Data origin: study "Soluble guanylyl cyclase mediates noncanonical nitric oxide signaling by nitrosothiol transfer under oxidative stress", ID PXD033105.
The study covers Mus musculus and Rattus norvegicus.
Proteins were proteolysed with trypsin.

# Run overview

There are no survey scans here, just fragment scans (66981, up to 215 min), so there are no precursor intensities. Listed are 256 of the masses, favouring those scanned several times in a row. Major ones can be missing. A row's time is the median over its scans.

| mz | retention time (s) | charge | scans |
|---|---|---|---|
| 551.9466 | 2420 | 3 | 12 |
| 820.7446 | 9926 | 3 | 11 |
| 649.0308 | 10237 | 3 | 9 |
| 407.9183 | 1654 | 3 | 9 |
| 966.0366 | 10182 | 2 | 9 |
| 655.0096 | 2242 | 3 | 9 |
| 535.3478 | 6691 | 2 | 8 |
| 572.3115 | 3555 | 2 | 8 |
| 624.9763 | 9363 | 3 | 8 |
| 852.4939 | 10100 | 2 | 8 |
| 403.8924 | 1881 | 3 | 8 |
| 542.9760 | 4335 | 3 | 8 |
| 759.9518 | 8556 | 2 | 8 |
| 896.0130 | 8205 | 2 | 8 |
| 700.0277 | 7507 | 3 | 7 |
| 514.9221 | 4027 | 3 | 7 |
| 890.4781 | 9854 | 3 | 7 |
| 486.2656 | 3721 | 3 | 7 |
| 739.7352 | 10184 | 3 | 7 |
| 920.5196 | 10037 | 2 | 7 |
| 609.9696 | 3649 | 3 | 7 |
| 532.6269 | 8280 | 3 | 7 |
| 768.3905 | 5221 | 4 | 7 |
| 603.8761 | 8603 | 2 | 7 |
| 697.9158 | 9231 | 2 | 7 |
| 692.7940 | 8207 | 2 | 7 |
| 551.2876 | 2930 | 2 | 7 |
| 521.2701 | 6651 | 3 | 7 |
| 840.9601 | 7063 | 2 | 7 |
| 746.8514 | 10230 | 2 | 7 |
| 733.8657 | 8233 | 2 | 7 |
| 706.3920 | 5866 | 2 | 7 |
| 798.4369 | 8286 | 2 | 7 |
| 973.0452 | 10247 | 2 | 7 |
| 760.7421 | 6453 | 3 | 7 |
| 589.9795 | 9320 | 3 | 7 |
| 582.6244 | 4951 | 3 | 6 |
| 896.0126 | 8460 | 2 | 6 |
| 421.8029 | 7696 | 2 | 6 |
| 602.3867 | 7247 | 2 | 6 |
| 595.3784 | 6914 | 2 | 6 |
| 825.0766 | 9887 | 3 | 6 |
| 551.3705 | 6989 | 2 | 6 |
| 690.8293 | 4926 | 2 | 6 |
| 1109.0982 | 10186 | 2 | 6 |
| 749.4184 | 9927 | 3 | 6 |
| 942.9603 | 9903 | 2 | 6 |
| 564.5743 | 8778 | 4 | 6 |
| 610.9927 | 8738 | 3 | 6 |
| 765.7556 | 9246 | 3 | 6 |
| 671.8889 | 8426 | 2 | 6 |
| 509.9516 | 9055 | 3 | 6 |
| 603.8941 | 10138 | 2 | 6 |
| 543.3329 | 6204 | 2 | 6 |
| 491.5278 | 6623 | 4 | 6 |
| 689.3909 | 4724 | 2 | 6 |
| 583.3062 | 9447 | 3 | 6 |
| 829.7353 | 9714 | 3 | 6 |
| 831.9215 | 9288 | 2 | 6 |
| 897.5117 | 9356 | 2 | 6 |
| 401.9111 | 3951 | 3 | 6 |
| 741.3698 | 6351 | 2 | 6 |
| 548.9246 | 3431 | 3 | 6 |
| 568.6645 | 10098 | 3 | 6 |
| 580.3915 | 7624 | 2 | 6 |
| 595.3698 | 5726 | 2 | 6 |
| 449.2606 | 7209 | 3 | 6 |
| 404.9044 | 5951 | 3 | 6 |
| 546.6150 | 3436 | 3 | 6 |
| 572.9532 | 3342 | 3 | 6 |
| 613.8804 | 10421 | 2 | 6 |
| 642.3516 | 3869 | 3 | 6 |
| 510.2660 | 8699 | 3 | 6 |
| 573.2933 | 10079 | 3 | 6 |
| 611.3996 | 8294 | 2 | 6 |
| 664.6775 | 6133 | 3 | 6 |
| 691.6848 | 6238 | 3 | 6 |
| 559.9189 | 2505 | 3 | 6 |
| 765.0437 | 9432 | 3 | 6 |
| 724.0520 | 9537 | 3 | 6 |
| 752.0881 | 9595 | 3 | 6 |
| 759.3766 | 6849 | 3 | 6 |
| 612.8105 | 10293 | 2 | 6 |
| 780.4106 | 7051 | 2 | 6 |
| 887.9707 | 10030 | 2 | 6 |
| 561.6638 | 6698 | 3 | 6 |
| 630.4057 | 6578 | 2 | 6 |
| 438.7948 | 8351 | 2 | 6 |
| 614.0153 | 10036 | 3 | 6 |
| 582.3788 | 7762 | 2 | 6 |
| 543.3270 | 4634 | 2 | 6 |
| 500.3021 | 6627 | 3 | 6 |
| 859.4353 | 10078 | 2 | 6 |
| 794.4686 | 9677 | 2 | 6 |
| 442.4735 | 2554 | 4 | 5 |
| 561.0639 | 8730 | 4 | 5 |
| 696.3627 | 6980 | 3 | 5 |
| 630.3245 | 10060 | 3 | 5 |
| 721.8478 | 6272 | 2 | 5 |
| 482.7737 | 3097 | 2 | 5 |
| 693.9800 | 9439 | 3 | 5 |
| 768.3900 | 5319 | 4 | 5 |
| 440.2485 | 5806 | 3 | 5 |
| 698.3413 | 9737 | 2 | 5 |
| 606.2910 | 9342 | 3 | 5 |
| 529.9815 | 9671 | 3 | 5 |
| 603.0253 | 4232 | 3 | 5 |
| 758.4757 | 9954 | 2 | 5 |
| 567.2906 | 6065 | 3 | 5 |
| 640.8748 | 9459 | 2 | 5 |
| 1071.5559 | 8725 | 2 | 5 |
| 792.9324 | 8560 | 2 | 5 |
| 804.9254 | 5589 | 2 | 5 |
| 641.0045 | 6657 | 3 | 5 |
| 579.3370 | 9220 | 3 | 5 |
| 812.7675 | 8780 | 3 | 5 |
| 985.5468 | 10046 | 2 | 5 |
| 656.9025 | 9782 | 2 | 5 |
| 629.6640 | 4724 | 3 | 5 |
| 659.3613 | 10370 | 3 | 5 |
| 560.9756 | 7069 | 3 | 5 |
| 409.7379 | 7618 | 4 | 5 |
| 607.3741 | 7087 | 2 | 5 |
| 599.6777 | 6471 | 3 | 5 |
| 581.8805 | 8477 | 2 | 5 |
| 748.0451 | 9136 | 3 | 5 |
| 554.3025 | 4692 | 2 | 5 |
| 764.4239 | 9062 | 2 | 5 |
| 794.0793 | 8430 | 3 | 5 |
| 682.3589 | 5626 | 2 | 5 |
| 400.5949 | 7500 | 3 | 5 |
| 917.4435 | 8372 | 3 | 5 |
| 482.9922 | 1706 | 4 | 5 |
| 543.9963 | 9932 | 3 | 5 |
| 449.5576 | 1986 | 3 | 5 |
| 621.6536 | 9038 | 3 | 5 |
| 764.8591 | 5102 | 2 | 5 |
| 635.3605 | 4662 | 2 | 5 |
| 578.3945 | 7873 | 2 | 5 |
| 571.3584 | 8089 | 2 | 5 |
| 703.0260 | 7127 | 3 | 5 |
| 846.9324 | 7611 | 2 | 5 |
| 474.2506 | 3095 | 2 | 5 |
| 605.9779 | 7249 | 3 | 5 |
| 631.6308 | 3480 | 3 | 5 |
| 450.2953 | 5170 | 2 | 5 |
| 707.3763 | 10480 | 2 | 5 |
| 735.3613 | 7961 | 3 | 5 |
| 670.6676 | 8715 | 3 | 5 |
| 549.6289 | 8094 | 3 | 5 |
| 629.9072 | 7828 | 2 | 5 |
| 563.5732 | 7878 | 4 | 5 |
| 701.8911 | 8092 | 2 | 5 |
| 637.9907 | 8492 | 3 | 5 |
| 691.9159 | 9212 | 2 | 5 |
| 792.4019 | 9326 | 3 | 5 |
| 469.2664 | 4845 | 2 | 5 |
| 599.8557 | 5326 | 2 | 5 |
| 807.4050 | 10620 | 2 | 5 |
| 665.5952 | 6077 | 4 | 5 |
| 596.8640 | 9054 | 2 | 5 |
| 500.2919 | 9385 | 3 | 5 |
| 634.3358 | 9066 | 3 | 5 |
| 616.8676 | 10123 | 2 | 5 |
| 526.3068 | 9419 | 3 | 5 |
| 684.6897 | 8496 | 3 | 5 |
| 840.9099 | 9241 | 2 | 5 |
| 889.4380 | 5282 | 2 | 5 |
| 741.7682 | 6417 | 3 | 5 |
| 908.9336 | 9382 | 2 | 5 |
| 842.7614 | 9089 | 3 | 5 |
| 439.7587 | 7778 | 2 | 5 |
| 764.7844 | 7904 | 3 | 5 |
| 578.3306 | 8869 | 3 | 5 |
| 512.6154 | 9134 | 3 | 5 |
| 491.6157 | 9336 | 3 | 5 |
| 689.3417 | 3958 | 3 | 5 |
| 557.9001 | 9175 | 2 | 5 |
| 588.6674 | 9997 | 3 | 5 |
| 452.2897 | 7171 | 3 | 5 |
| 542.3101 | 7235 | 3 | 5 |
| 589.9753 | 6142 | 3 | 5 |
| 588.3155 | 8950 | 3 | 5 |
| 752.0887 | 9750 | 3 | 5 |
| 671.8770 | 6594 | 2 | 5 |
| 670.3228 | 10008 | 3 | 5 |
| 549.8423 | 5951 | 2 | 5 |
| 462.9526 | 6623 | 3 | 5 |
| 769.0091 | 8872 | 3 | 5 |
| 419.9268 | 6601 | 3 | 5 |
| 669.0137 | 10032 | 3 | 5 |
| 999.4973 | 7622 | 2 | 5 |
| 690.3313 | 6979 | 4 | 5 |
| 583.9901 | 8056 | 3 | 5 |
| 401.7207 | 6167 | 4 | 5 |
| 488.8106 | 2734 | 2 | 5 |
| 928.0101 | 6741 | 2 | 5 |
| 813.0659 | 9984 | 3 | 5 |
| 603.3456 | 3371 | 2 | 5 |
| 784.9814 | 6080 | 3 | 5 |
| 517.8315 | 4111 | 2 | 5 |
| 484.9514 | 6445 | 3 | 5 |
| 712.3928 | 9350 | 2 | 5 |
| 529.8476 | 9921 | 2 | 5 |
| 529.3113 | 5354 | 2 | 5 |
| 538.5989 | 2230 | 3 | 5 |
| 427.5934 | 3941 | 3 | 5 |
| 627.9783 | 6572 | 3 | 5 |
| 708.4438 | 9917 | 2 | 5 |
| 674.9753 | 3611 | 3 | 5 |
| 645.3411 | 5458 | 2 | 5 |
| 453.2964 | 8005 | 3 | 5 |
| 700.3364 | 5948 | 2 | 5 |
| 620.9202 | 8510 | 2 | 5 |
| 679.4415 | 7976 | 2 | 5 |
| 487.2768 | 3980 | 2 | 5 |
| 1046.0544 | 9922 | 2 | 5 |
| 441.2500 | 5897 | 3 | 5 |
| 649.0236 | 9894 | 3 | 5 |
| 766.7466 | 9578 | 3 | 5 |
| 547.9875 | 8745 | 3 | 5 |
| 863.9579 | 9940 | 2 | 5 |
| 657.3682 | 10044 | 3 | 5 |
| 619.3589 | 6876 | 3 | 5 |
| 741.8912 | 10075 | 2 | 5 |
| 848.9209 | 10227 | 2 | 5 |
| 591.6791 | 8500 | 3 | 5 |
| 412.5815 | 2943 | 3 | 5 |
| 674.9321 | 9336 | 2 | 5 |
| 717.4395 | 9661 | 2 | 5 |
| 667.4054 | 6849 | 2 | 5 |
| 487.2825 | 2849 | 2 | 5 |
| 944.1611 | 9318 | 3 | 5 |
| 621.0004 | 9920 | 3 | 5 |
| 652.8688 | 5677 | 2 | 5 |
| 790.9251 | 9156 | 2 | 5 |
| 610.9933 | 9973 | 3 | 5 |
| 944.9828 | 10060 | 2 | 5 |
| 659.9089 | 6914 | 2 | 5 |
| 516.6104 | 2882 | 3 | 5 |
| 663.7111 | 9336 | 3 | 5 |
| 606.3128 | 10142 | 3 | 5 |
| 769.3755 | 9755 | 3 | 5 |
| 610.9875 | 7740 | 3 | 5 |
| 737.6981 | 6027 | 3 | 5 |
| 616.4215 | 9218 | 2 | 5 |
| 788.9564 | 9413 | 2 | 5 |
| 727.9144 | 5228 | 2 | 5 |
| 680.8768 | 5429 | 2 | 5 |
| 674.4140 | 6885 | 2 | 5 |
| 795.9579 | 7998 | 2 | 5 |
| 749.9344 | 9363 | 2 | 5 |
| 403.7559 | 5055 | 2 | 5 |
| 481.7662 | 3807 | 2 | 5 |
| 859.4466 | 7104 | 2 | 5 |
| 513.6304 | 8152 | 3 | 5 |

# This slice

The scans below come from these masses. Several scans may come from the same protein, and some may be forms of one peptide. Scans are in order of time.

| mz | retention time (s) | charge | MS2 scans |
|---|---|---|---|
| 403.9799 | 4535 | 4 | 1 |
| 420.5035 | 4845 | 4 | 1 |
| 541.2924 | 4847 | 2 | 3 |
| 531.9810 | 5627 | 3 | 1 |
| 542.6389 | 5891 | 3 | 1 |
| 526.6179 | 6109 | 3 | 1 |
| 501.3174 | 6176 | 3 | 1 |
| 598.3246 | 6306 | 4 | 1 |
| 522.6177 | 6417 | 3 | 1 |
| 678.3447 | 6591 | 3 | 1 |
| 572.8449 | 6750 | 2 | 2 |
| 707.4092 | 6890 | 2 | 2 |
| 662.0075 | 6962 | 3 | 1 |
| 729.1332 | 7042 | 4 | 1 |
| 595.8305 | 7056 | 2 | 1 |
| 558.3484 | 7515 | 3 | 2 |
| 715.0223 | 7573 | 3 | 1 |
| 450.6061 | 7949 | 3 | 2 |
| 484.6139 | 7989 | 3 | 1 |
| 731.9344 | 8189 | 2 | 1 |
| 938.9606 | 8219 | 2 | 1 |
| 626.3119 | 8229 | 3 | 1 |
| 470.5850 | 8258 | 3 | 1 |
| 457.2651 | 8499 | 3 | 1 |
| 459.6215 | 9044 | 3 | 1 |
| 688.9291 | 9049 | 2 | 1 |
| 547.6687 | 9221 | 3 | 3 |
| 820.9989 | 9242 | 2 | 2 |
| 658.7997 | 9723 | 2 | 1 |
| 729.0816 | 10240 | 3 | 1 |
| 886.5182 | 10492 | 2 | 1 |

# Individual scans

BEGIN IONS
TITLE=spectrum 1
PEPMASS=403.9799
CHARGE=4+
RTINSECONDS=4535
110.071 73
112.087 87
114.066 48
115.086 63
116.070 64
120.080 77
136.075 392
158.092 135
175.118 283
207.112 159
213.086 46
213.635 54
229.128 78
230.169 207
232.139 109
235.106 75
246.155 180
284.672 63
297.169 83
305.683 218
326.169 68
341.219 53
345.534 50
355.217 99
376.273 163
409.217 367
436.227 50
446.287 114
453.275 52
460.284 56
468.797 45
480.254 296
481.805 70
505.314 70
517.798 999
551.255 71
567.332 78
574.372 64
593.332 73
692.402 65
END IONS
What it could be: {"(+229.16)-SHRVPLDVAYAR": "confident, 99%"}
Protein: Plectin (Plec, P30427, Rattus norvegicus)
Ions assigned: 110.071: imm(H); 112.087: imm(R-NH3); 136.075: imm(Y); 158.092: y_1-NH3; 175.118: y_1; 207.112: internal AY-CO; 229.128: y_2-NH3; 230.169: whole tag; 235.106: internal AY; 246.155: y_2; 297.169: b_3-NH3++; 305.683: b_3++; 326.169: internal PLD; 345.534: b_7+++; 355.217: b_4++; 409.217: y_3; 460.284: b_6++; 480.254: y_4; 517.798: b_7++; 567.332: b_8++; 593.332: b_3-NH3; 692.402: b_4-NH3

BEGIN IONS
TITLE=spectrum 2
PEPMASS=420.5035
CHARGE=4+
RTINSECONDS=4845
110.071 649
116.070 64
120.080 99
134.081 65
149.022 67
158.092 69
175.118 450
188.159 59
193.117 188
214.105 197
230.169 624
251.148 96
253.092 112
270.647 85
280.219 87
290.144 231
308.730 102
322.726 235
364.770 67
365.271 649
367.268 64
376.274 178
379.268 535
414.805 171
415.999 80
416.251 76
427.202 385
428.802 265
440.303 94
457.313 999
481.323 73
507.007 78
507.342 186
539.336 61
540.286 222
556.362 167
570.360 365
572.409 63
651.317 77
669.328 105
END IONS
What it could be: {"(+229.16)-K(+229.16)GLVGPELHDR": "confident, 99%"}
Protein: Plectin (Plec, P30427, Rattus norvegicus)
Ions assigned: 110.071: imm(H); 158.092: y_1-NH3; 175.118: y_1; 214.105: y_3++; 230.169: whole tag; 251.148: internal LH; 253.092: internal HD; 270.647: y_4++; 290.144: y_2; 322.726: b_2++; 379.268: b_3++; 415.999: parent-H2O++++; 416.251: parent-NH3++++; 427.202: y_3; 428.802: b_4++; 457.313: b_5++; 540.286: y_4; 570.360: b_7++; 651.317: y_5-H2O; 669.328: y_5

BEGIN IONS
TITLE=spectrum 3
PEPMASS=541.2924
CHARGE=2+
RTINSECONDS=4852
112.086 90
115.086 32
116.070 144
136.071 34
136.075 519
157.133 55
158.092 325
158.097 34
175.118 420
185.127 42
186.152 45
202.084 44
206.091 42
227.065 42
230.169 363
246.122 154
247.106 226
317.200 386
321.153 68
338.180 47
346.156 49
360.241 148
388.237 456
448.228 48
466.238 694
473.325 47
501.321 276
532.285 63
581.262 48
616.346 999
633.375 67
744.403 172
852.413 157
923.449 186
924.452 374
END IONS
What it could be: {"(+229.16)-SALDQYR": "confident, 99%"}
Protein: Plectin (Plec, P30427, Rattus norvegicus)
Ions assigned: 112.086: imm(R-NH3); 136.075: imm(Y); 157.133: internal AL-CO; 158.092: y_1-NH3; 175.118: y_1; 185.127: internal AL; 230.169: whole tag; 317.200: b_1; 321.153: y_2-NH3; 338.180: y_2; 360.241: a_2; 388.237: b_2; 448.228: y_3-H2O; 466.238: y_3; 473.325: a_3; 501.321: b_3; 532.285: parent-H2O++; 581.262: y_4; 616.346: b_4; 744.403: b_5

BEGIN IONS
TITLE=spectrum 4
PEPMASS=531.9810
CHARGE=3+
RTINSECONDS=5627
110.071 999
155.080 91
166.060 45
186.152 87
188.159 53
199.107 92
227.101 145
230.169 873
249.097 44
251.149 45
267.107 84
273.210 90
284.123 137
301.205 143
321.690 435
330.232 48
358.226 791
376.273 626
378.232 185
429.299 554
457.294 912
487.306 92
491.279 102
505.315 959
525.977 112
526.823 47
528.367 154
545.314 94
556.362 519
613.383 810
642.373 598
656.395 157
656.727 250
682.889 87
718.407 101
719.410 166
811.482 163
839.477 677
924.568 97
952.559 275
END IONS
What it could be: {"(+229.16)-AGVVGPELHEK(+229.16)": "confident, 99%"}
Protein: Plectin (Plec, P30427, Rattus norvegicus)
Ions assigned: 110.071: imm(H); 155.080: internal GP; 199.107: internal PE-CO; 227.101: internal PE; 230.169: whole tag; 249.097: internal HE-H2O; 251.149: internal LH; 267.107: internal HE; 273.210: a_1; 284.123: internal GPE; 301.205: b_1; 321.690: y_3++; 330.232: a_2; 358.226: b_2; 376.273: y_1; 378.232: y_4++; 429.299: a_3; 457.294: b_3; 487.306: y_2-H2O; 491.279: y_6++; 505.315: y_2; 525.977: parent-H2O+++; 528.367: a_4; 545.314: b_9++; 556.362: b_4; 613.383: b_5; 642.373: y_3; 811.482: a_7; 839.477: b_7; 924.568: a_8; 952.559: b_8

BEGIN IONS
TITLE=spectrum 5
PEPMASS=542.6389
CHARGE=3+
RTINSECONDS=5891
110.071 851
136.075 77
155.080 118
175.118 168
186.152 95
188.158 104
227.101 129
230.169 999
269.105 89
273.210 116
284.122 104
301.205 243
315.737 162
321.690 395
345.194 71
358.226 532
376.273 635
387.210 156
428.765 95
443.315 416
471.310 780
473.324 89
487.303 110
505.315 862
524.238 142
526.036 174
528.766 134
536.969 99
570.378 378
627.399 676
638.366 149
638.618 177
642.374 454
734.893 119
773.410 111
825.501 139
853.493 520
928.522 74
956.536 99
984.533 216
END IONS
What it could be: {"(+229.16)-AGLVGPEMHEK(+229.16)": "confident, 99%"}
Protein: Plectin (Plec, P30427, Rattus norvegicus)
Ions assigned: 110.071: imm(H); 155.080: internal GP; 227.101: internal PE; 230.169: whole tag; 269.105: internal MH; 273.210: a_1; 284.122: internal GPE; 301.205: b_1; 321.690: y_3++; 358.226: b_2; 376.273: y_1; 387.210: y_4++; 443.315: a_3; 471.310: b_3; 487.303: y_2-H2O; 505.315: y_2; 528.766: y_7++; 570.378: b_4; 627.399: b_5; 642.374: y_3; 773.410: y_4; 825.501: a_7; 853.493: b_7; 956.536: a_8; 984.533: b_8

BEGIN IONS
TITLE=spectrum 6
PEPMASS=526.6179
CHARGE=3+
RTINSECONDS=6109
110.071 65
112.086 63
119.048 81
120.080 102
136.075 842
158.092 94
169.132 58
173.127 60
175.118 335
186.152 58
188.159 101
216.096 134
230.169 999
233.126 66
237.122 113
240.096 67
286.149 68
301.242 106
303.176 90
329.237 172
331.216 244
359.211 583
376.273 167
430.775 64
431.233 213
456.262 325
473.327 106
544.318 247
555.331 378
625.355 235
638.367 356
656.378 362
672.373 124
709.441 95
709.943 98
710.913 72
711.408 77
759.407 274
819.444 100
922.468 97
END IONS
What it could be: {"(+229.16)-EPVTYSQLQQR": "confident, 99%"}
Protein: Plectin (Plec, P30427, Rattus norvegicus)
Ions assigned: 112.086: imm(R-NH3); 136.075: imm(Y); 158.092: y_1-NH3; 175.118: y_1; 216.096: internal SQ; 230.169: whole tag; 286.149: y_2-NH3; 303.176: y_2; 331.216: a_1; 359.211: b_1; 431.233: y_3; 456.262: b_2; 544.318: y_4; 555.331: b_3; 638.367: b_4-H2O; 656.378: b_4; 672.373: y_5; 759.407: y_6; 819.444: b_5; 922.468: y_7

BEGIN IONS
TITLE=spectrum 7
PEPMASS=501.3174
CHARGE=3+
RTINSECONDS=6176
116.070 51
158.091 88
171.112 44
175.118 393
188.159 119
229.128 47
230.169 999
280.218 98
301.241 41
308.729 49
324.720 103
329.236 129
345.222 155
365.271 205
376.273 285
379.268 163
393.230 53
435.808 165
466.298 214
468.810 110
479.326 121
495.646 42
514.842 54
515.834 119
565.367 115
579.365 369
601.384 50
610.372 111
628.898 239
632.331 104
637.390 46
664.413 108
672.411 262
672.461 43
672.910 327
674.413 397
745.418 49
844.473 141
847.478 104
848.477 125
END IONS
What it could be: {"(+229.16)-K(+229.16)GLLSAEVAR": "confident, 99%"}
Protein: Plectin (Plec, P30427, Rattus norvegicus)
Ions assigned: 158.091: y_1-NH3; 175.118: y_1; 229.128: y_2-NH3; 230.169: whole tag; 345.222: y_3; 379.268: b_3++; 435.808: b_4++; 479.326: b_5++; 495.646: parent-NH3+++; 514.842: b_6++; 579.365: b_7++; 628.898: b_8++; 632.331: y_6; 664.413: b_9++; 745.418: y_7

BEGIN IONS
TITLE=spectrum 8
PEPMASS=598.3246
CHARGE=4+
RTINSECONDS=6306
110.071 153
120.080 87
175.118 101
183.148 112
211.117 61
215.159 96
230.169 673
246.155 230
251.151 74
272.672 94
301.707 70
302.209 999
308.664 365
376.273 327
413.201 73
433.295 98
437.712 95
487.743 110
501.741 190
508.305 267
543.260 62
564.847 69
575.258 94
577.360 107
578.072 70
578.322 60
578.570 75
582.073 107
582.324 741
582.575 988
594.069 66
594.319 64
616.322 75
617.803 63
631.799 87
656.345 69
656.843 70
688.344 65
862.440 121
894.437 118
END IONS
What it could be: {"(+229.16)-RDDNSGQM(+15.99)LLPLSDARK(+229.16)": "confident, 99%"}
Protein: Plectin (Plec, P30427, Rattus norvegicus)
Ions assigned: 230.169: whole tag; 251.151: b_2++; 302.209: y_3++; 308.664: b_3++; 376.273: y_1; 413.201: internal PLSD; 437.712: b_6++; 501.741: b_7++; 508.305: y_7++; 564.847: y_8++; 575.258: b_8++; 582.324: parent-CH4SO++++; 582.575: parent-CH4SO++++ isotope; 594.069: parent-NH3++++; 594.319: parent-NH3++++ isotope; 616.322: b_3; 631.799: b_9++; 688.344: b_10++; 894.437: b_14++

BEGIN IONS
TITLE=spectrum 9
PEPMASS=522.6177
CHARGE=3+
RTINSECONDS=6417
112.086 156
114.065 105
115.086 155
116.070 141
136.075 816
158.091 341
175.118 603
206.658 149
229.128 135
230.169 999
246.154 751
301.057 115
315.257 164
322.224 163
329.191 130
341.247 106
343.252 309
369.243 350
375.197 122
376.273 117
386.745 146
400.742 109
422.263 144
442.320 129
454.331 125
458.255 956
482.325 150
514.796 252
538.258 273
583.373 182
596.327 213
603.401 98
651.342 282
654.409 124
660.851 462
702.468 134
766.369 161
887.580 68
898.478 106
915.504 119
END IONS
What it could be: {"(+229.16)-RLTAEDLYEAR": "confident, 99%"}
Protein: Plectin (Plec, P30427, Rattus norvegicus)
Ions assigned: 112.086: imm(R-NH3); 136.075: imm(Y); 158.091: y_1-NH3; 175.118: y_1; 229.128: y_2-NH3; 230.169: whole tag; 246.154: y_2; 375.197: y_3; 400.742: b_5++; 458.255: b_6++; 482.325: b_2-NH3; 514.796: b_7++; 538.258: y_4; 583.373: b_3-NH3; 596.327: b_8++; 651.342: y_5; 654.409: b_4-NH3; 660.851: b_9++; 766.369: y_6; 898.478: b_6-NH3; 915.504: b_6

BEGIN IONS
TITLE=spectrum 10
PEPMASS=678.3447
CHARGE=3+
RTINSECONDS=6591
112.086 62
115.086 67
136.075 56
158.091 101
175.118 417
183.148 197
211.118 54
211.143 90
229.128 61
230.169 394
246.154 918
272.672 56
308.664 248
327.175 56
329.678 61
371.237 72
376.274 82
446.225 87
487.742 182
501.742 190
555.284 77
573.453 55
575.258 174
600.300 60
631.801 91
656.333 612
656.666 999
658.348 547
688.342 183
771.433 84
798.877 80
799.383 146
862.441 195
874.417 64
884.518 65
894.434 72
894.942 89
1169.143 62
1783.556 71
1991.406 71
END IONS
Compared with scan 8, this peptide measures about 357.26 Da lighter. The peaks in common include scan 8's b_3++, b_7++, b_8++, b_9++, b_10++ and b_14++. Shifted by that mass, divided by the ion's charge: scan 8's y_7++ to 329.678 (y_6++ here).
What it could be: {"(+229.16)-RDDNSGQM(+15.99)LLPLSDAR": "confident, 99%"}
Protein: Plectin (Plec, P30427, Rattus norvegicus)
Ions assigned: 112.086: imm(R-NH3); 158.091: y_1-NH3; 175.118: y_1; 183.148: internal LP-CO; 211.143: internal LP; 229.128: y_2-NH3; 230.169: whole tag; 246.154: y_2; 308.664: b_3++; 329.678: y_6++; 501.742: b_7++; 575.258: b_8++; 600.300: y_11-NH3++; 631.801: b_9++; 658.348: y_6; 688.342: b_10++; 771.433: y_7; 799.383: b_5-H2O; 874.417: b_6; 884.518: y_8; 894.434: b_14++; 894.942: b_14++ isotope

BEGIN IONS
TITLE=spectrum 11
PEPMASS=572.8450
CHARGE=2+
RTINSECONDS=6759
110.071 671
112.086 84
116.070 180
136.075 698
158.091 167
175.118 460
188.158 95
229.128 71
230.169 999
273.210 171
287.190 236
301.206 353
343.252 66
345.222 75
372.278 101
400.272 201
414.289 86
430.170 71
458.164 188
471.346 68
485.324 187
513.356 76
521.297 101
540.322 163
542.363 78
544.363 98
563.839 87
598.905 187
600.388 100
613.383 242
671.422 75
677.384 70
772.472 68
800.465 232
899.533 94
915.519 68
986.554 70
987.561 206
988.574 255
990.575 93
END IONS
What it could be: {"(+229.16)-GLLSAEVAR": "confident, 99%"}
Protein: Plectin (Plec, P30427, Rattus norvegicus)
Ions assigned: 112.086: imm(R-NH3); 158.091: y_1-NH3; 175.118: y_1; 229.128: y_2-NH3; 230.169: whole tag; 287.190: b_1; 345.222: y_3; 372.278: a_2; 400.272: b_2; 513.356: b_3; 563.839: parent-H2O++; 600.388: b_4; 671.422: b_5; 772.472: a_6; 800.465: b_6; 899.533: b_7

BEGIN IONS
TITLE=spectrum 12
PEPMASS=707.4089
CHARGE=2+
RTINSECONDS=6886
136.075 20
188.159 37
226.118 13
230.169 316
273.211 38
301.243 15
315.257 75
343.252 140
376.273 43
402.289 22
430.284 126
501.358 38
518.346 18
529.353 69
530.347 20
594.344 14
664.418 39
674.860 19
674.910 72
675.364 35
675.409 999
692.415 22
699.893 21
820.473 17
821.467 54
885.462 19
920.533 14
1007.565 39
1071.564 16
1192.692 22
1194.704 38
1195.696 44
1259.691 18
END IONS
What it could be: {"(+229.16)-LSVYQAM(+15.99)K(+229.16)": "confident, 99%"}
Protein: Plectin (Plec, P30427, Rattus norvegicus)
Ions assigned: 136.075: imm(Y); 230.169: whole tag; 315.257: a_1; 343.252: b_1; 376.273: y_1; 402.289: a_2; 430.284: b_2; 501.358: a_3; 529.353: b_3; 530.347: y_3-CH4SO; 594.344: y_3; 664.418: a_4; 675.409: parent-CH4SO++; 692.415: b_4; 820.473: b_5; 821.467: y_5-CH4SO; 885.462: y_5; 920.533: y_6-CH4SO; 1007.565: y_7-CH4SO; 1071.564: y_7

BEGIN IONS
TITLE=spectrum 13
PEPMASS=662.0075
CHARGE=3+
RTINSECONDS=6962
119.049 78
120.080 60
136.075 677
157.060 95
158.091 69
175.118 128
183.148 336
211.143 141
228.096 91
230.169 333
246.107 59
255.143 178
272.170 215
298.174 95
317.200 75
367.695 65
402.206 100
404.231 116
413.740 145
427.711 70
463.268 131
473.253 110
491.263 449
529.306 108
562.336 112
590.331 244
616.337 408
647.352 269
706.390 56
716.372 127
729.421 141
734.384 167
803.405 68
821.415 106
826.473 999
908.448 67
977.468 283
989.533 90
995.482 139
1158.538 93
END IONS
What it could be: {"(+229.16)-SSSVGSSSSYPISSAVPR": "confident, 99%"}
Protein: Plectin (Plec, P30427, Rattus norvegicus)
Ions assigned: 136.075: imm(Y); 158.091: y_1-NH3; 175.118: y_1; 183.148: internal PI-CO; 211.143: internal PI; 228.096: internal SSA-H2O; 230.169: whole tag; 246.107: internal SSA; 255.143: y_2-NH3; 272.170: y_2; 298.174: internal PIS; 317.200: b_1; 404.231: b_2; 413.740: y_8++; 463.268: a_3; 473.253: b_3-H2O; 491.263: b_3; 529.306: y_5; 562.336: a_4; 590.331: b_4; 616.337: y_6; 647.352: b_5; 706.390: a_6; 716.372: b_6-H2O; 729.421: y_7; 734.384: b_6; 803.405: b_7-H2O; 821.415: b_7; 826.473: y_8; 908.448: b_8; 977.468: b_9-H2O; 989.533: y_9; 995.482: b_9; 1158.538: b_10

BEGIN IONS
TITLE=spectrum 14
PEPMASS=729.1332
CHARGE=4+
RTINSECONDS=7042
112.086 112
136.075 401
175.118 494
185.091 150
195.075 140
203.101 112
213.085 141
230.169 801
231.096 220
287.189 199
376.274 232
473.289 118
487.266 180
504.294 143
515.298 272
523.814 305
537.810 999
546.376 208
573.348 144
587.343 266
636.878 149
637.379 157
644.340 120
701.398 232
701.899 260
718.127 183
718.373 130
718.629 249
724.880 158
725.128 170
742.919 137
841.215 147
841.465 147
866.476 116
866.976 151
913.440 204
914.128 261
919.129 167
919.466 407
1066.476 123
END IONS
What it could be: {"(+229.16)-GAEK(+229.16)TEVVETTQVYTEEETRR": "fairly confident, 90%"}
Protein: Plectin (Plec, P30427, Rattus norvegicus)
Ions assigned: 112.086: imm(R-NH3); 136.075: imm(Y); 175.118: y_1; 230.169: whole tag; 287.189: b_1; 473.289: b_5++; 487.266: b_3; 537.810: b_6++; 587.343: b_7++; 636.878: b_8++; 637.379: b_8++ isotope; 701.398: b_9++; 701.899: b_9++ isotope; 724.880: parent-NH3++++; 725.128: parent-NH3++++ isotope; 742.919: b_10-H2O++; 866.476: b_12++; 866.976: b_12++ isotope; 1066.476: y_8-NH3

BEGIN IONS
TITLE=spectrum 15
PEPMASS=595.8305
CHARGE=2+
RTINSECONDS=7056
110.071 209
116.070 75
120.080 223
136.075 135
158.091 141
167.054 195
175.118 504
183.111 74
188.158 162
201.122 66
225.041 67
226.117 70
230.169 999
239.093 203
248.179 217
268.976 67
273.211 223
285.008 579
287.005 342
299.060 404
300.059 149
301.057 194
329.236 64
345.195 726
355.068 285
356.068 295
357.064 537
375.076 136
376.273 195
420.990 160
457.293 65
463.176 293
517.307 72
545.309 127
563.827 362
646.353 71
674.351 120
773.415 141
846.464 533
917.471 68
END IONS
What it could be: {"(+229.16)-DLSEVGSVR": "confident, 99%"}
Protein: Plectin (Plec, P30427, Rattus norvegicus)
Ions assigned: 158.091: y_1-NH3; 175.118: y_1; 230.169: whole tag; 345.195: b_1; 517.307: y_5; 545.309: b_3; 646.353: y_6; 674.351: b_4; 773.415: b_5; 846.464: y_8; 917.471: b_7

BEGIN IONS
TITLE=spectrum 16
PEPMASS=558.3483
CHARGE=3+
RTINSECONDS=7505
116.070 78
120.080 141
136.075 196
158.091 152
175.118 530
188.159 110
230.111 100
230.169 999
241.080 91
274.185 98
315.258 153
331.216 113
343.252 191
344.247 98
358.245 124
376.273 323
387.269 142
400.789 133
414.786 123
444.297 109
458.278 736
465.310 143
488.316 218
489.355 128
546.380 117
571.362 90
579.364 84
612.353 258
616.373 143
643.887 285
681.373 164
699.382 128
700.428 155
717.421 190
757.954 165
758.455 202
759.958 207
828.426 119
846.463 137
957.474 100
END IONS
What it could be: {"(+229.16)-K(+229.16)QITVEELVR": "confident, 99%"}
Protein: Plectin (Plec, P30427, Rattus norvegicus)
Ions assigned: 158.091: y_1-NH3; 175.118: y_1; 230.169: whole tag; 274.185: y_2; 358.245: b_2++; 387.269: y_3; 414.786: b_3++; 465.310: b_4++; 579.364: b_6++; 643.887: b_7++; 700.428: b_8++
Probably mixed in: (+229.16)-LDPGSEETQTLVR [z=3] - 458.278: b_2; 488.316: y_4; 612.353: b_4; 616.373: y_5; 699.382: b_5; 717.421: y_6; 828.426: b_6; 846.463: y_7

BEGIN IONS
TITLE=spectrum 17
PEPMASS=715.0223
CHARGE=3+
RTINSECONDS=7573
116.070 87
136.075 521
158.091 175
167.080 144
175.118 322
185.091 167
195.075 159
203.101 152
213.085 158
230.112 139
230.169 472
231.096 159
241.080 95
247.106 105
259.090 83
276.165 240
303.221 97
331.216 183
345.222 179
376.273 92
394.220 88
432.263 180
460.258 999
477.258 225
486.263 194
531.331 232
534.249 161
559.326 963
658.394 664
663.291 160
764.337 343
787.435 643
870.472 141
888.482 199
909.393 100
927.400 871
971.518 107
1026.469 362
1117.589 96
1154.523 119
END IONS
What it could be: {"(+229.16)-TEVVETTQVYTEEETR": "confident, 99%"}
Protein: Plectin (Plec, P30427, Rattus norvegicus)
Ions assigned: 136.075: imm(Y); 158.091: y_1-NH3; 175.118: y_1; 185.091: internal TT-H2O; 203.101: internal TT; 213.085: internal ET-H2O; 230.112: internal TQ; 230.169: whole tag; 231.096: internal ET; 241.080: internal EE-H2O; 259.090: internal EE; 276.165: y_2; 303.221: a_1; 331.216: b_1; 432.263: a_2; 460.258: b_2; 531.331: a_3; 534.249: y_4; 559.326: b_3; 658.394: b_4; 663.291: y_5; 764.337: y_6; 787.435: b_5; 870.472: b_6-H2O; 888.482: b_6; 909.393: y_7-H2O; 927.400: y_7; 971.518: b_7-H2O; 1026.469: y_8; 1117.589: b_8; 1154.523: y_9

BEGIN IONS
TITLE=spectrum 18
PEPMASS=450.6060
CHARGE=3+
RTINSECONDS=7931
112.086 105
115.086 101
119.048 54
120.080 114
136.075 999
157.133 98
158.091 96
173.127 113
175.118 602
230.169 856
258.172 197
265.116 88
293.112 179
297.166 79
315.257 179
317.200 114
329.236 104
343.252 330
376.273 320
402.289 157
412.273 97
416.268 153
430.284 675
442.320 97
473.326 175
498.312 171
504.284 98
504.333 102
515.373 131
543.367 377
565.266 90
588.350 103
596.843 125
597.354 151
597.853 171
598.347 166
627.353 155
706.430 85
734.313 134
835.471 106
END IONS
What it could be: {"(+229.16)-LSIYEALRR": "confident, 99%"}
Protein: Plectin (Plec, P30427, Rattus norvegicus)
Ions assigned: 112.086: imm(R-NH3); 136.075: imm(Y); 158.091: y_1-NH3; 175.118: y_1; 230.169: whole tag; 258.172: y_4++; 265.116: internal YE-CO; 293.112: internal YE; 315.257: a_1; 343.252: b_1; 402.289: a_2; 412.273: b_2-H2O; 430.284: b_2; 498.312: y_4-NH3; 504.284: y_8++; 515.373: a_3; 543.367: b_3; 588.350: b_8++; 627.353: y_5-NH3; 706.430: b_4; 835.471: b_5

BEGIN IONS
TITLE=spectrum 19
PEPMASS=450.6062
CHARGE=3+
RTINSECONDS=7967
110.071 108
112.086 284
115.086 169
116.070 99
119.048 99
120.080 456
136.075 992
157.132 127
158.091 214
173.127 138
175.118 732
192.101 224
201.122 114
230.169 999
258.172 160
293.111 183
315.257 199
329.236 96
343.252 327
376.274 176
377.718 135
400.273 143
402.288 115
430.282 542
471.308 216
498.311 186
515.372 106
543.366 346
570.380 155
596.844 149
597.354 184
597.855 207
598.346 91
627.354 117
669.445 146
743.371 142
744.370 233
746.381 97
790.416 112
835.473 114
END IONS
Same precursor as scan 18. The peaks in common include scan 18's b_1, b_2, b_3, b_5, y_1 and y_4++.
What it could be: {"(+229.16)-LSIYEALRR": "confident, 99%"}
Protein: Plectin (Plec, P30427, Rattus norvegicus)
Ions assigned: 112.086: imm(R-NH3); 136.075: imm(Y); 158.091: y_1-NH3; 173.127: internal SI-CO; 175.118: y_1; 201.122: internal SI; 230.169: whole tag; 258.172: y_4++; 293.111: internal YE; 315.257: a_1; 343.252: b_1; 402.288: a_2; 430.282: b_2; 498.311: y_4-NH3; 515.372: a_3; 543.366: b_3; 627.354: y_5-NH3; 790.416: y_6-NH3; 835.473: b_5

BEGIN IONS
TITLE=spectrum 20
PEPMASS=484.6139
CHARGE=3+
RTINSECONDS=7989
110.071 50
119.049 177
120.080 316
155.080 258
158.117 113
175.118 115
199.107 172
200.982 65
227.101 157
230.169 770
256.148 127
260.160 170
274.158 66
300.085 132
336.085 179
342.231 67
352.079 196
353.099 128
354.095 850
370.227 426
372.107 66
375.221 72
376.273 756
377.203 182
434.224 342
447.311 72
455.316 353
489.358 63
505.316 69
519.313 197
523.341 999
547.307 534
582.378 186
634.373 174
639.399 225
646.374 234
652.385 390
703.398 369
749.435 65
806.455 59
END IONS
What it could be: {"(+229.16)-M(+15.99)GIVGPEFK(+229.16)": "confident, 99%"}
Protein: Plectin (Plec, P30427, Rattus norvegicus)
Ions assigned: 120.080: imm(F); 155.080: internal GP; 199.107: internal PE-CO; 227.101: internal PE; 230.169: whole tag; 370.227: b_2-CH4SO; 375.221: y_4++; 376.273: y_1; 377.203: b_1; 434.224: b_2; 519.313: a_3; 523.341: y_2; 547.307: b_3; 582.378: b_4-CH4SO; 634.373: y_3-H2O; 639.399: b_5-CH4SO; 646.374: b_4; 652.385: y_3; 703.398: b_5; 749.435: y_4; 806.455: y_5

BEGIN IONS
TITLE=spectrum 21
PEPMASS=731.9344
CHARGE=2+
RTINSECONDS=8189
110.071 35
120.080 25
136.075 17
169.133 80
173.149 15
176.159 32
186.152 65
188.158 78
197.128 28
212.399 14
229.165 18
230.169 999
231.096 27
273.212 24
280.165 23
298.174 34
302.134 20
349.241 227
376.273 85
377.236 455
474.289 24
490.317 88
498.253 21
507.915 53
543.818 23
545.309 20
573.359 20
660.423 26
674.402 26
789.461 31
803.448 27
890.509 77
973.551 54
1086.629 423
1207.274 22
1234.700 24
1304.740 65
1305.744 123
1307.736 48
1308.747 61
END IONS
What it could be: {"(+229.16)-FPVTEAVNK(+229.16)": "confident, 99%"}
Protein: Plectin (Plec, P30427, Rattus norvegicus)
Ions assigned: 120.080: imm(F); 169.133: internal PV-CO; 197.128: internal PV; 230.169: whole tag; 231.096: internal TE; 280.165: internal PVT-H2O; 298.174: internal PVT; 302.134: internal TEA; 349.241: a_1; 376.273: y_1; 377.236: b_1; 474.289: b_2; 490.317: y_2; 498.253: internal PVTEA; 543.818: y_8++; 573.359: b_3; 660.423: y_4; 674.402: b_4; 789.461: y_5; 803.448: b_5; 890.509: y_6; 973.551: b_7; 1086.629: y_8

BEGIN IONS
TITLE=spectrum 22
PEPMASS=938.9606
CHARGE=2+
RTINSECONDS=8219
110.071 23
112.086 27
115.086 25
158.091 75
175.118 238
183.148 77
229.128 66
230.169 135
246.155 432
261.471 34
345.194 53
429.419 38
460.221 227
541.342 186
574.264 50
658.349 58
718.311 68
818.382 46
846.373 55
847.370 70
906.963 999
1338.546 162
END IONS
Compared with scan 10, the neutral mass is about 156.11 Da lighter. Shared peaks include scan 10's y_1, y_2 and y_6. Shifted by that mass: that scan's b_6 to 718.311 (b_5 here).
What it could be: {"(+229.16)-DDNSGQM(+15.99)LLPLSDAR": "confident, 99%"}
Protein: Plectin (Plec, P30427, Rattus norvegicus)
Ions assigned: 112.086: imm(R-NH3); 158.091: y_1-NH3; 175.118: y_1; 229.128: y_2-NH3; 230.169: whole tag; 246.155: y_2; 345.194: b_1; 460.221: b_2; 574.264: b_3; 658.349: y_6; 718.311: b_5; 818.382: a_6; 846.373: b_6; 906.963: parent-CH4SO++

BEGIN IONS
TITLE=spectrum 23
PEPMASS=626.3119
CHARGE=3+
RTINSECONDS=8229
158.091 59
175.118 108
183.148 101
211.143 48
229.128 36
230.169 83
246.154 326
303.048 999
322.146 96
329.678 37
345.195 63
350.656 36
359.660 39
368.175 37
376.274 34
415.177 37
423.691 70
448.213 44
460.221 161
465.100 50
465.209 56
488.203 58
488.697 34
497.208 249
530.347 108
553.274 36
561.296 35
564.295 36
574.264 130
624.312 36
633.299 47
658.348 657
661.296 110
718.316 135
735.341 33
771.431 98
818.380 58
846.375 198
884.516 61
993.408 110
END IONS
Same neutral mass as scan 22, in a different charge state and at about the same time. Recurring here: that scan's b_1, b_2, b_3, b_5, b_6, y_1, y_2 and y_6.
What it could be: {"(+229.16)-DDNSGQM(+15.99)LLPLSDAR": "confident, 99%"}
Protein: Plectin (Plec, P30427, Rattus norvegicus)
Ions assigned: 158.091: y_1-NH3; 175.118: y_1; 183.148: internal LP-CO; 211.143: internal LP; 229.128: y_2-NH3; 230.169: whole tag; 246.154: y_2; 329.678: y_6++; 345.195: b_1; 448.213: y_4; 460.221: b_2; 561.296: y_5; 574.264: b_3; 633.299: a_4; 658.348: y_6; 661.296: b_4; 718.316: b_5; 771.431: y_7; 818.380: a_6; 846.375: b_6; 884.516: y_8; 993.408: b_7

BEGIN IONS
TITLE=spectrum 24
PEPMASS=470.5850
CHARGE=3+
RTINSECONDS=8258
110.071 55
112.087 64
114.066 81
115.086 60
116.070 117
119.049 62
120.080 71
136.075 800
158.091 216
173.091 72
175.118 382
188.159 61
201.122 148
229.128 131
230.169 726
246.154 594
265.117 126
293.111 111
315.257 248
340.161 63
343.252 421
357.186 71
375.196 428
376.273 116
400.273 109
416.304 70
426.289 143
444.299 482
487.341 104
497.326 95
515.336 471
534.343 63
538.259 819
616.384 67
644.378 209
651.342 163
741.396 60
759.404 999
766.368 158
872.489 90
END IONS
Relative to scan 9, the neutral mass is about 156.10 Da lighter. Recurring here: that scan's y_1, y_2, y_3, y_4, y_5 and y_6. Moved by the same mass: scan 9's b_6 to 759.404 (b_5 here).
What it could be: {"(+229.16)-LTAEDLYEAR": "confident, 99%"}
Protein: Plectin (Plec, P30427, Rattus norvegicus)
Ions assigned: 112.087: imm(R-NH3); 136.075: imm(Y); 158.091: y_1-NH3; 173.091: internal TA; 175.118: y_1; 229.128: y_2-NH3; 230.169: whole tag; 246.154: y_2; 265.117: internal YE-CO; 293.111: internal YE; 315.257: a_1; 343.252: b_1; 357.186: y_3-H2O; 375.196: y_3; 416.304: a_2; 426.289: b_2-H2O; 444.299: b_2; 487.341: a_3; 497.326: b_3-H2O; 515.336: b_3; 538.259: y_4; 616.384: a_4; 644.378: b_4; 651.342: y_5; 741.396: b_5-H2O; 759.404: b_5; 766.368: y_6; 872.489: b_6

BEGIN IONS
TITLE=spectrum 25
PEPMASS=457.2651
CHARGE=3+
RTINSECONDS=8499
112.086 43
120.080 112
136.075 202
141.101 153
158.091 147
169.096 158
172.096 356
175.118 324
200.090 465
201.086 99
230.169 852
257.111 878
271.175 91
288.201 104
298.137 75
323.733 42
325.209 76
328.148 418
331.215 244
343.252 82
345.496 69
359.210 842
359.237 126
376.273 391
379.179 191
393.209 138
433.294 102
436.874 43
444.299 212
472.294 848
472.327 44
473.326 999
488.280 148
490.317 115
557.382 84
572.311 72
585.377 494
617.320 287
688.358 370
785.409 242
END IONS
What it could be: {"(+229.16)-ELIPAEEALR": "confident, 99%"}
Protein: Plectin (Plec, P30427, Rattus norvegicus)
Ions assigned: 112.086: imm(R-NH3); 141.101: internal PA-CO; 158.091: y_1-NH3; 169.096: internal PA; 175.118: y_1; 201.086: internal AE; 230.169: whole tag; 271.175: y_2-NH3; 288.201: y_2; 298.137: internal PAE; 331.215: a_1; 359.210: b_1; 359.237: y_3; 393.209: y_7++; 444.299: a_2; 472.294: b_2; 488.280: y_4; 557.382: a_3; 585.377: b_3; 617.320: y_5; 688.358: y_6; 785.409: y_7

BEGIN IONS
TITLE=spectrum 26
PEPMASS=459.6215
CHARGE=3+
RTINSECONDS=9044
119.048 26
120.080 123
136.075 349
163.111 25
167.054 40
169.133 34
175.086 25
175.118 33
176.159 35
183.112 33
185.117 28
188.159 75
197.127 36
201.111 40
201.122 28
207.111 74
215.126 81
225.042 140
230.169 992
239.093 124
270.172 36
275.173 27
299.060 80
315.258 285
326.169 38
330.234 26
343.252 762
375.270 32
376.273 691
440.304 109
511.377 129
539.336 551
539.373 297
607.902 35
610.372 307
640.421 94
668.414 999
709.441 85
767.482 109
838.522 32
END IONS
What it could be: {"(+229.16)-LPVEVAYK(+229.16)": "confident, 99%"}
Protein: Plectin (Plec, P30427, Rattus norvegicus)
Ions assigned: 136.075: imm(Y); 169.133: internal PV-CO; 197.127: internal PV; 230.169: whole tag; 270.172: y_2++; 315.258: a_1; 326.169: internal PVE; 343.252: b_1; 376.273: y_1; 440.304: b_2; 511.377: a_3; 539.336: y_2; 539.373: b_3; 610.372: y_3; 640.421: a_4; 668.414: b_4; 709.441: y_4; 767.482: b_5; 838.522: b_6

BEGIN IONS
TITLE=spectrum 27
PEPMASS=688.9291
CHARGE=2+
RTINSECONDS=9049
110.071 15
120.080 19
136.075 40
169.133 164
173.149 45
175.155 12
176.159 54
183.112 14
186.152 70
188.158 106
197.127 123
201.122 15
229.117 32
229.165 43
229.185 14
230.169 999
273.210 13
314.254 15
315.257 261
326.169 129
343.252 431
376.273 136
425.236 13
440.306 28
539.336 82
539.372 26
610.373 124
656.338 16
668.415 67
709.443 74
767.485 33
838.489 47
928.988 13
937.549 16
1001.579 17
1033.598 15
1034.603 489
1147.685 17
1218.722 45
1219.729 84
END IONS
Same neutral mass as scan 26, in a different charge state and at about the same time. Recurring here: that scan's b_2, b_3, b_4, b_5, y_1, y_2, y_3 and y_4.
What it could be: {"(+229.16)-LPVEVAYK(+229.16)": "confident, 99%"}
Protein: Plectin (Plec, P30427, Rattus norvegicus)
Ions assigned: 136.075: imm(Y); 169.133: internal PV-CO; 197.127: internal PV; 201.122: internal VE-CO; 229.117: internal VE; 230.169: whole tag; 315.257: a_1; 326.169: internal PVE; 343.252: b_1; 376.273: y_1; 425.236: internal PVEV; 440.306: b_2; 539.336: y_2; 539.372: b_3; 610.373: y_3; 668.415: b_4; 709.443: y_4; 767.485: b_5; 838.489: y_5; 937.549: y_6; 1001.579: b_7; 1034.603: y_7

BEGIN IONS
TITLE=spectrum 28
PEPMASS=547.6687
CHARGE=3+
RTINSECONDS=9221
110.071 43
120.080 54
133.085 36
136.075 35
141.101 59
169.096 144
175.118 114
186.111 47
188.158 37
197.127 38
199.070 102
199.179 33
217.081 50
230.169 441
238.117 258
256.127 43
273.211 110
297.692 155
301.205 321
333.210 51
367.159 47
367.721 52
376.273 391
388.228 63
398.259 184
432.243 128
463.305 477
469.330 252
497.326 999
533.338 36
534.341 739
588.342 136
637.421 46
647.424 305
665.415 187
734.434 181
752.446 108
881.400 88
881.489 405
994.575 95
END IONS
What it could be: {"(+229.16)-APVPASELLASK(+229.16)": "confident, 99%"}
Protein: Plectin (Plec, P30427, Rattus norvegicus)
Ions assigned: 141.101: internal PA-CO; 169.096: internal PA; 197.127: internal PV; 199.070: internal SE-H2O; 217.081: internal SE; 230.169: whole tag; 238.117: internal PAS-H2O; 256.127: internal PAS; 273.211: a_1; 301.205: b_1; 376.273: y_1; 398.259: b_2; 463.305: y_2; 469.330: a_3; 497.326: b_3; 534.341: y_3; 637.421: a_5; 647.424: y_4; 665.415: b_5; 734.434: b_6-H2O; 752.446: b_6; 881.489: b_7; 994.575: b_8

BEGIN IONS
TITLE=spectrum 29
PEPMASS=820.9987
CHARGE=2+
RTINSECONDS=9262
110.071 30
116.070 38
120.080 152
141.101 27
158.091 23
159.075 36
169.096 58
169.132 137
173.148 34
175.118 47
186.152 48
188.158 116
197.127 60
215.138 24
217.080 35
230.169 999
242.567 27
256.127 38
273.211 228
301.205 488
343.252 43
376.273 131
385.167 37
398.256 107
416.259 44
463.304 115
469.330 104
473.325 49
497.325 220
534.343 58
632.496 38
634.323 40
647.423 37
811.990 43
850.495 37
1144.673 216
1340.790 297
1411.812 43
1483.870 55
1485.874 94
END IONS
Same neutral mass as scan 28, in a different charge state. Shared peaks include scan 28's b_1, b_2, b_3, y_1, y_2, y_3 and y_4.
What it could be: {"(+229.16)-APVPASELLASK(+229.16)": "confident, 99%"}
Protein: Plectin (Plec, P30427, Rattus norvegicus)
Ions assigned: 141.101: internal PA-CO; 159.075: internal AS; 169.096: internal PA; 169.132: internal PV-CO; 197.127: internal PV; 217.080: internal SE; 230.169: whole tag; 256.127: internal PAS; 273.211: a_1; 301.205: b_1; 376.273: y_1; 385.167: internal PASE; 398.256: b_2; 463.304: y_2; 469.330: a_3; 497.325: b_3; 534.343: y_3; 647.423: y_4; 811.990: parent-H2O++; 1144.673: y_9; 1340.790: y_11

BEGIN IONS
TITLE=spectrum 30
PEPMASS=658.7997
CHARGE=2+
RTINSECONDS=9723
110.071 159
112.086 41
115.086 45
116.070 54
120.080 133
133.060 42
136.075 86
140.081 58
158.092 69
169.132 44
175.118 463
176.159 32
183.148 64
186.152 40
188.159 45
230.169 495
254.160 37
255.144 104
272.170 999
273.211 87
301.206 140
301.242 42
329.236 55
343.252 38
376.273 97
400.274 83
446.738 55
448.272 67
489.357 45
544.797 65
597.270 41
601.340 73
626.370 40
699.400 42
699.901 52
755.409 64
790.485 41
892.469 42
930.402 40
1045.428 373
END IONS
What it could be: {"(+229.16)-AFC(+45.99)GFEDPR": "confident, 99%"}
Protein: Plectin (Plec, P30427, Rattus norvegicus)
Ions assigned: 112.086: imm(R-NH3); 120.080: imm(F); 158.092: y_1-NH3; 175.118: y_1; 230.169: whole tag; 254.160: y_2-H2O; 255.144: y_2-NH3; 272.170: y_2; 273.211: a_1; 301.206: b_1; 448.272: b_2; 597.270: b_3; 930.402: b_6; 1045.428: b_7

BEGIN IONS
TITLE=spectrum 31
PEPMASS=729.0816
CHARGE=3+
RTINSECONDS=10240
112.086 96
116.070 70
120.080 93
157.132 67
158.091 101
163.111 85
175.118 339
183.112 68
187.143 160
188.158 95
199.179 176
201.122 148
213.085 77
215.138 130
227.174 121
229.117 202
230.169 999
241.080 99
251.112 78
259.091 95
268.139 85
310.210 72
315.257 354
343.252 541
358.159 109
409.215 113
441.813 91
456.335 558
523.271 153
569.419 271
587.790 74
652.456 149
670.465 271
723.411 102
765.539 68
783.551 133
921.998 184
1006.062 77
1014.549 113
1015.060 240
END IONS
What it could be: {"(+229.16)-ILITIVEEVETQRQER": "confident, 99%"}
Protein: Plectin (Plec, P30427, Rattus norvegicus)
Ions assigned: 112.086: imm(R-NH3); 158.091: y_1-NH3; 175.118: y_1; 187.143: internal IT-CO; 199.179: internal LI-CO; 201.122: internal VE-CO; 215.138: internal IT; 227.174: internal LI; 229.117: internal VE; 230.169: whole tag; 241.080: internal EE-H2O; 259.091: internal EE; 315.257: a_1; 343.252: b_1; 358.159: internal VEE; 409.215: y_6++; 456.335: b_2; 523.271: y_8++; 569.419: b_3; 587.790: y_9++; 652.456: b_4-H2O; 670.465: b_4; 723.411: parent-NH3+++; 765.539: b_5-H2O; 783.551: b_5; 921.998: y_15++; 1006.062: b_15++

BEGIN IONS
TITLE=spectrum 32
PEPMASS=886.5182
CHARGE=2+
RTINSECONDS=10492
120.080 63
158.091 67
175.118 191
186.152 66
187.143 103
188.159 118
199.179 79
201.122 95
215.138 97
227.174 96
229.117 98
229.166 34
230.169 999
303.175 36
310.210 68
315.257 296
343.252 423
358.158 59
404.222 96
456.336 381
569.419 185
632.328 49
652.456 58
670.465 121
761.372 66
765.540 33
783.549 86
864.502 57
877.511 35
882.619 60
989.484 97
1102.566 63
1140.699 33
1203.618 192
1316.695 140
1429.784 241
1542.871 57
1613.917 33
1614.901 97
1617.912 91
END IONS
Compared with scan 31, the neutral mass is about 413.20 Da lighter. Recurring here: scan 31's b_1, b_2, b_3, b_4, b_5 and y_1.
What it could be: {"(+229.16)-ILITIVEEVETQR": "confident, 99%"}
Protein: Plectin (Plec, P30427, Rattus norvegicus)
Ions assigned: 158.091: y_1-NH3; 175.118: y_1; 187.143: internal IT-CO; 199.179: internal LI-CO; 201.122: internal VE-CO; 215.138: internal IT; 227.174: internal LI; 229.117: internal VE; 230.169: whole tag; 303.175: y_2; 315.257: a_1; 343.252: b_1; 358.158: internal VEE; 404.222: y_3; 456.336: b_2; 569.419: b_3; 632.328: y_5; 652.456: b_4-H2O; 670.465: b_4; 761.372: y_6; 765.540: b_5-H2O; 783.549: b_5; 877.511: parent-H2O++; 882.619: b_6; 989.484: y_8; 1102.566: y_9; 1140.699: b_8; 1203.618: y_10; 1316.695: y_11; 1429.784: y_12

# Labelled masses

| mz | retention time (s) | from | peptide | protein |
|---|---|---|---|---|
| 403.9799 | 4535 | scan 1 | (+229.16)-SHRVPLDVAYAR | Plec |
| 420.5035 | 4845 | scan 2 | (+229.16)-K(+229.16)GLVGPELHDR | Plec |
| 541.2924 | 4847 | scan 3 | (+229.16)-SALDQYR | Plec |
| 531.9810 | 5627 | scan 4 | (+229.16)-AGVVGPELHEK(+229.16) | Plec |
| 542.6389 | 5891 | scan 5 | (+229.16)-AGLVGPEMHEK(+229.16) | Plec |
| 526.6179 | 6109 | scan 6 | (+229.16)-EPVTYSQLQQR | Plec |
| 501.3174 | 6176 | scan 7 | (+229.16)-K(+229.16)GLLSAEVAR | Plec |
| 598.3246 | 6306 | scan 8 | (+229.16)-RDDNSGQM(+15.99)LLPLSDARK(+229.16) | Plec |
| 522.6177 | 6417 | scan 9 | (+229.16)-RLTAEDLYEAR | Plec |
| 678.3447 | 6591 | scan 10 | (+229.16)-RDDNSGQM(+15.99)LLPLSDAR | Plec |
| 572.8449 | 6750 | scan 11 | (+229.16)-GLLSAEVAR | Plec |
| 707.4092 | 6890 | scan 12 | (+229.16)-LSVYQAM(+15.99)K(+229.16) | Plec |
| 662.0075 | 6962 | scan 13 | (+229.16)-SSSVGSSSSYPISSAVPR | Plec |
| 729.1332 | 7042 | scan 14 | (+229.16)-GAEK(+229.16)TEVVETTQVYTEEETRR | Plec |
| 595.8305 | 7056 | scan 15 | (+229.16)-DLSEVGSVR | Plec |
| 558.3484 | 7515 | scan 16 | (+229.16)-K(+229.16)QITVEELVR | Plec |
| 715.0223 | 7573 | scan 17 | (+229.16)-TEVVETTQVYTEEETR | Plec |
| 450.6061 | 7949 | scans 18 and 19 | (+229.16)-LSIYEALRR | Plec |
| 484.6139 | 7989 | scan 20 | (+229.16)-M(+15.99)GIVGPEFK(+229.16) | Plec |
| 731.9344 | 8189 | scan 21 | (+229.16)-FPVTEAVNK(+229.16) | Plec |
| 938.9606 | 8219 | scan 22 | (+229.16)-DDNSGQM(+15.99)LLPLSDAR | Plec |
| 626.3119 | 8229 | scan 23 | (+229.16)-DDNSGQM(+15.99)LLPLSDAR | Plec |
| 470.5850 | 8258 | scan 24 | (+229.16)-LTAEDLYEAR | Plec |
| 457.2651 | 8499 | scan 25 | (+229.16)-ELIPAEEALR | Plec |
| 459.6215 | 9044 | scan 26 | (+229.16)-LPVEVAYK(+229.16) | Plec |
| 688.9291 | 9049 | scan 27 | (+229.16)-LPVEVAYK(+229.16) | Plec |
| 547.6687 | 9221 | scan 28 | (+229.16)-APVPASELLASK(+229.16) | Plec |
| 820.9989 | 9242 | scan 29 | (+229.16)-APVPASELLASK(+229.16) | Plec |
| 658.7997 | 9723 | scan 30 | (+229.16)-AFC(+45.99)GFEDPR | Plec |
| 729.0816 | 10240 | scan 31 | (+229.16)-ILITIVEEVETQRQER | Plec |
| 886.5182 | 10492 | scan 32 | (+229.16)-ILITIVEEVETQR | Plec |

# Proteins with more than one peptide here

- Scans 1, 2, 3, 4, 5, 6, 7, 8, 9, 10, 11, 12, 13, 14, 15, 16, 17, 18, 19, 20, 21, 22, 23, 24, 25, 26, 27, 28, 29, 30, 31 and 32: 28 peptides of Plectin (Plec, P30427, Rattus norvegicus). These scans cover residues 3178-3186, 3224-3234, 3289-3300, 3328-3338, 3427-3442, 3450-3461, 3480-3488, 3555-3565, 3685-3705, 3786-3796, 3852-3861, 3890-3900, 3929-3938, 4006-4022, 4030-4039, 4087-4094, 4133-4141, 4201-4208, 4357-4363, 4387-4404, 4470-4478 and 4495-4503 of its 4687 residues.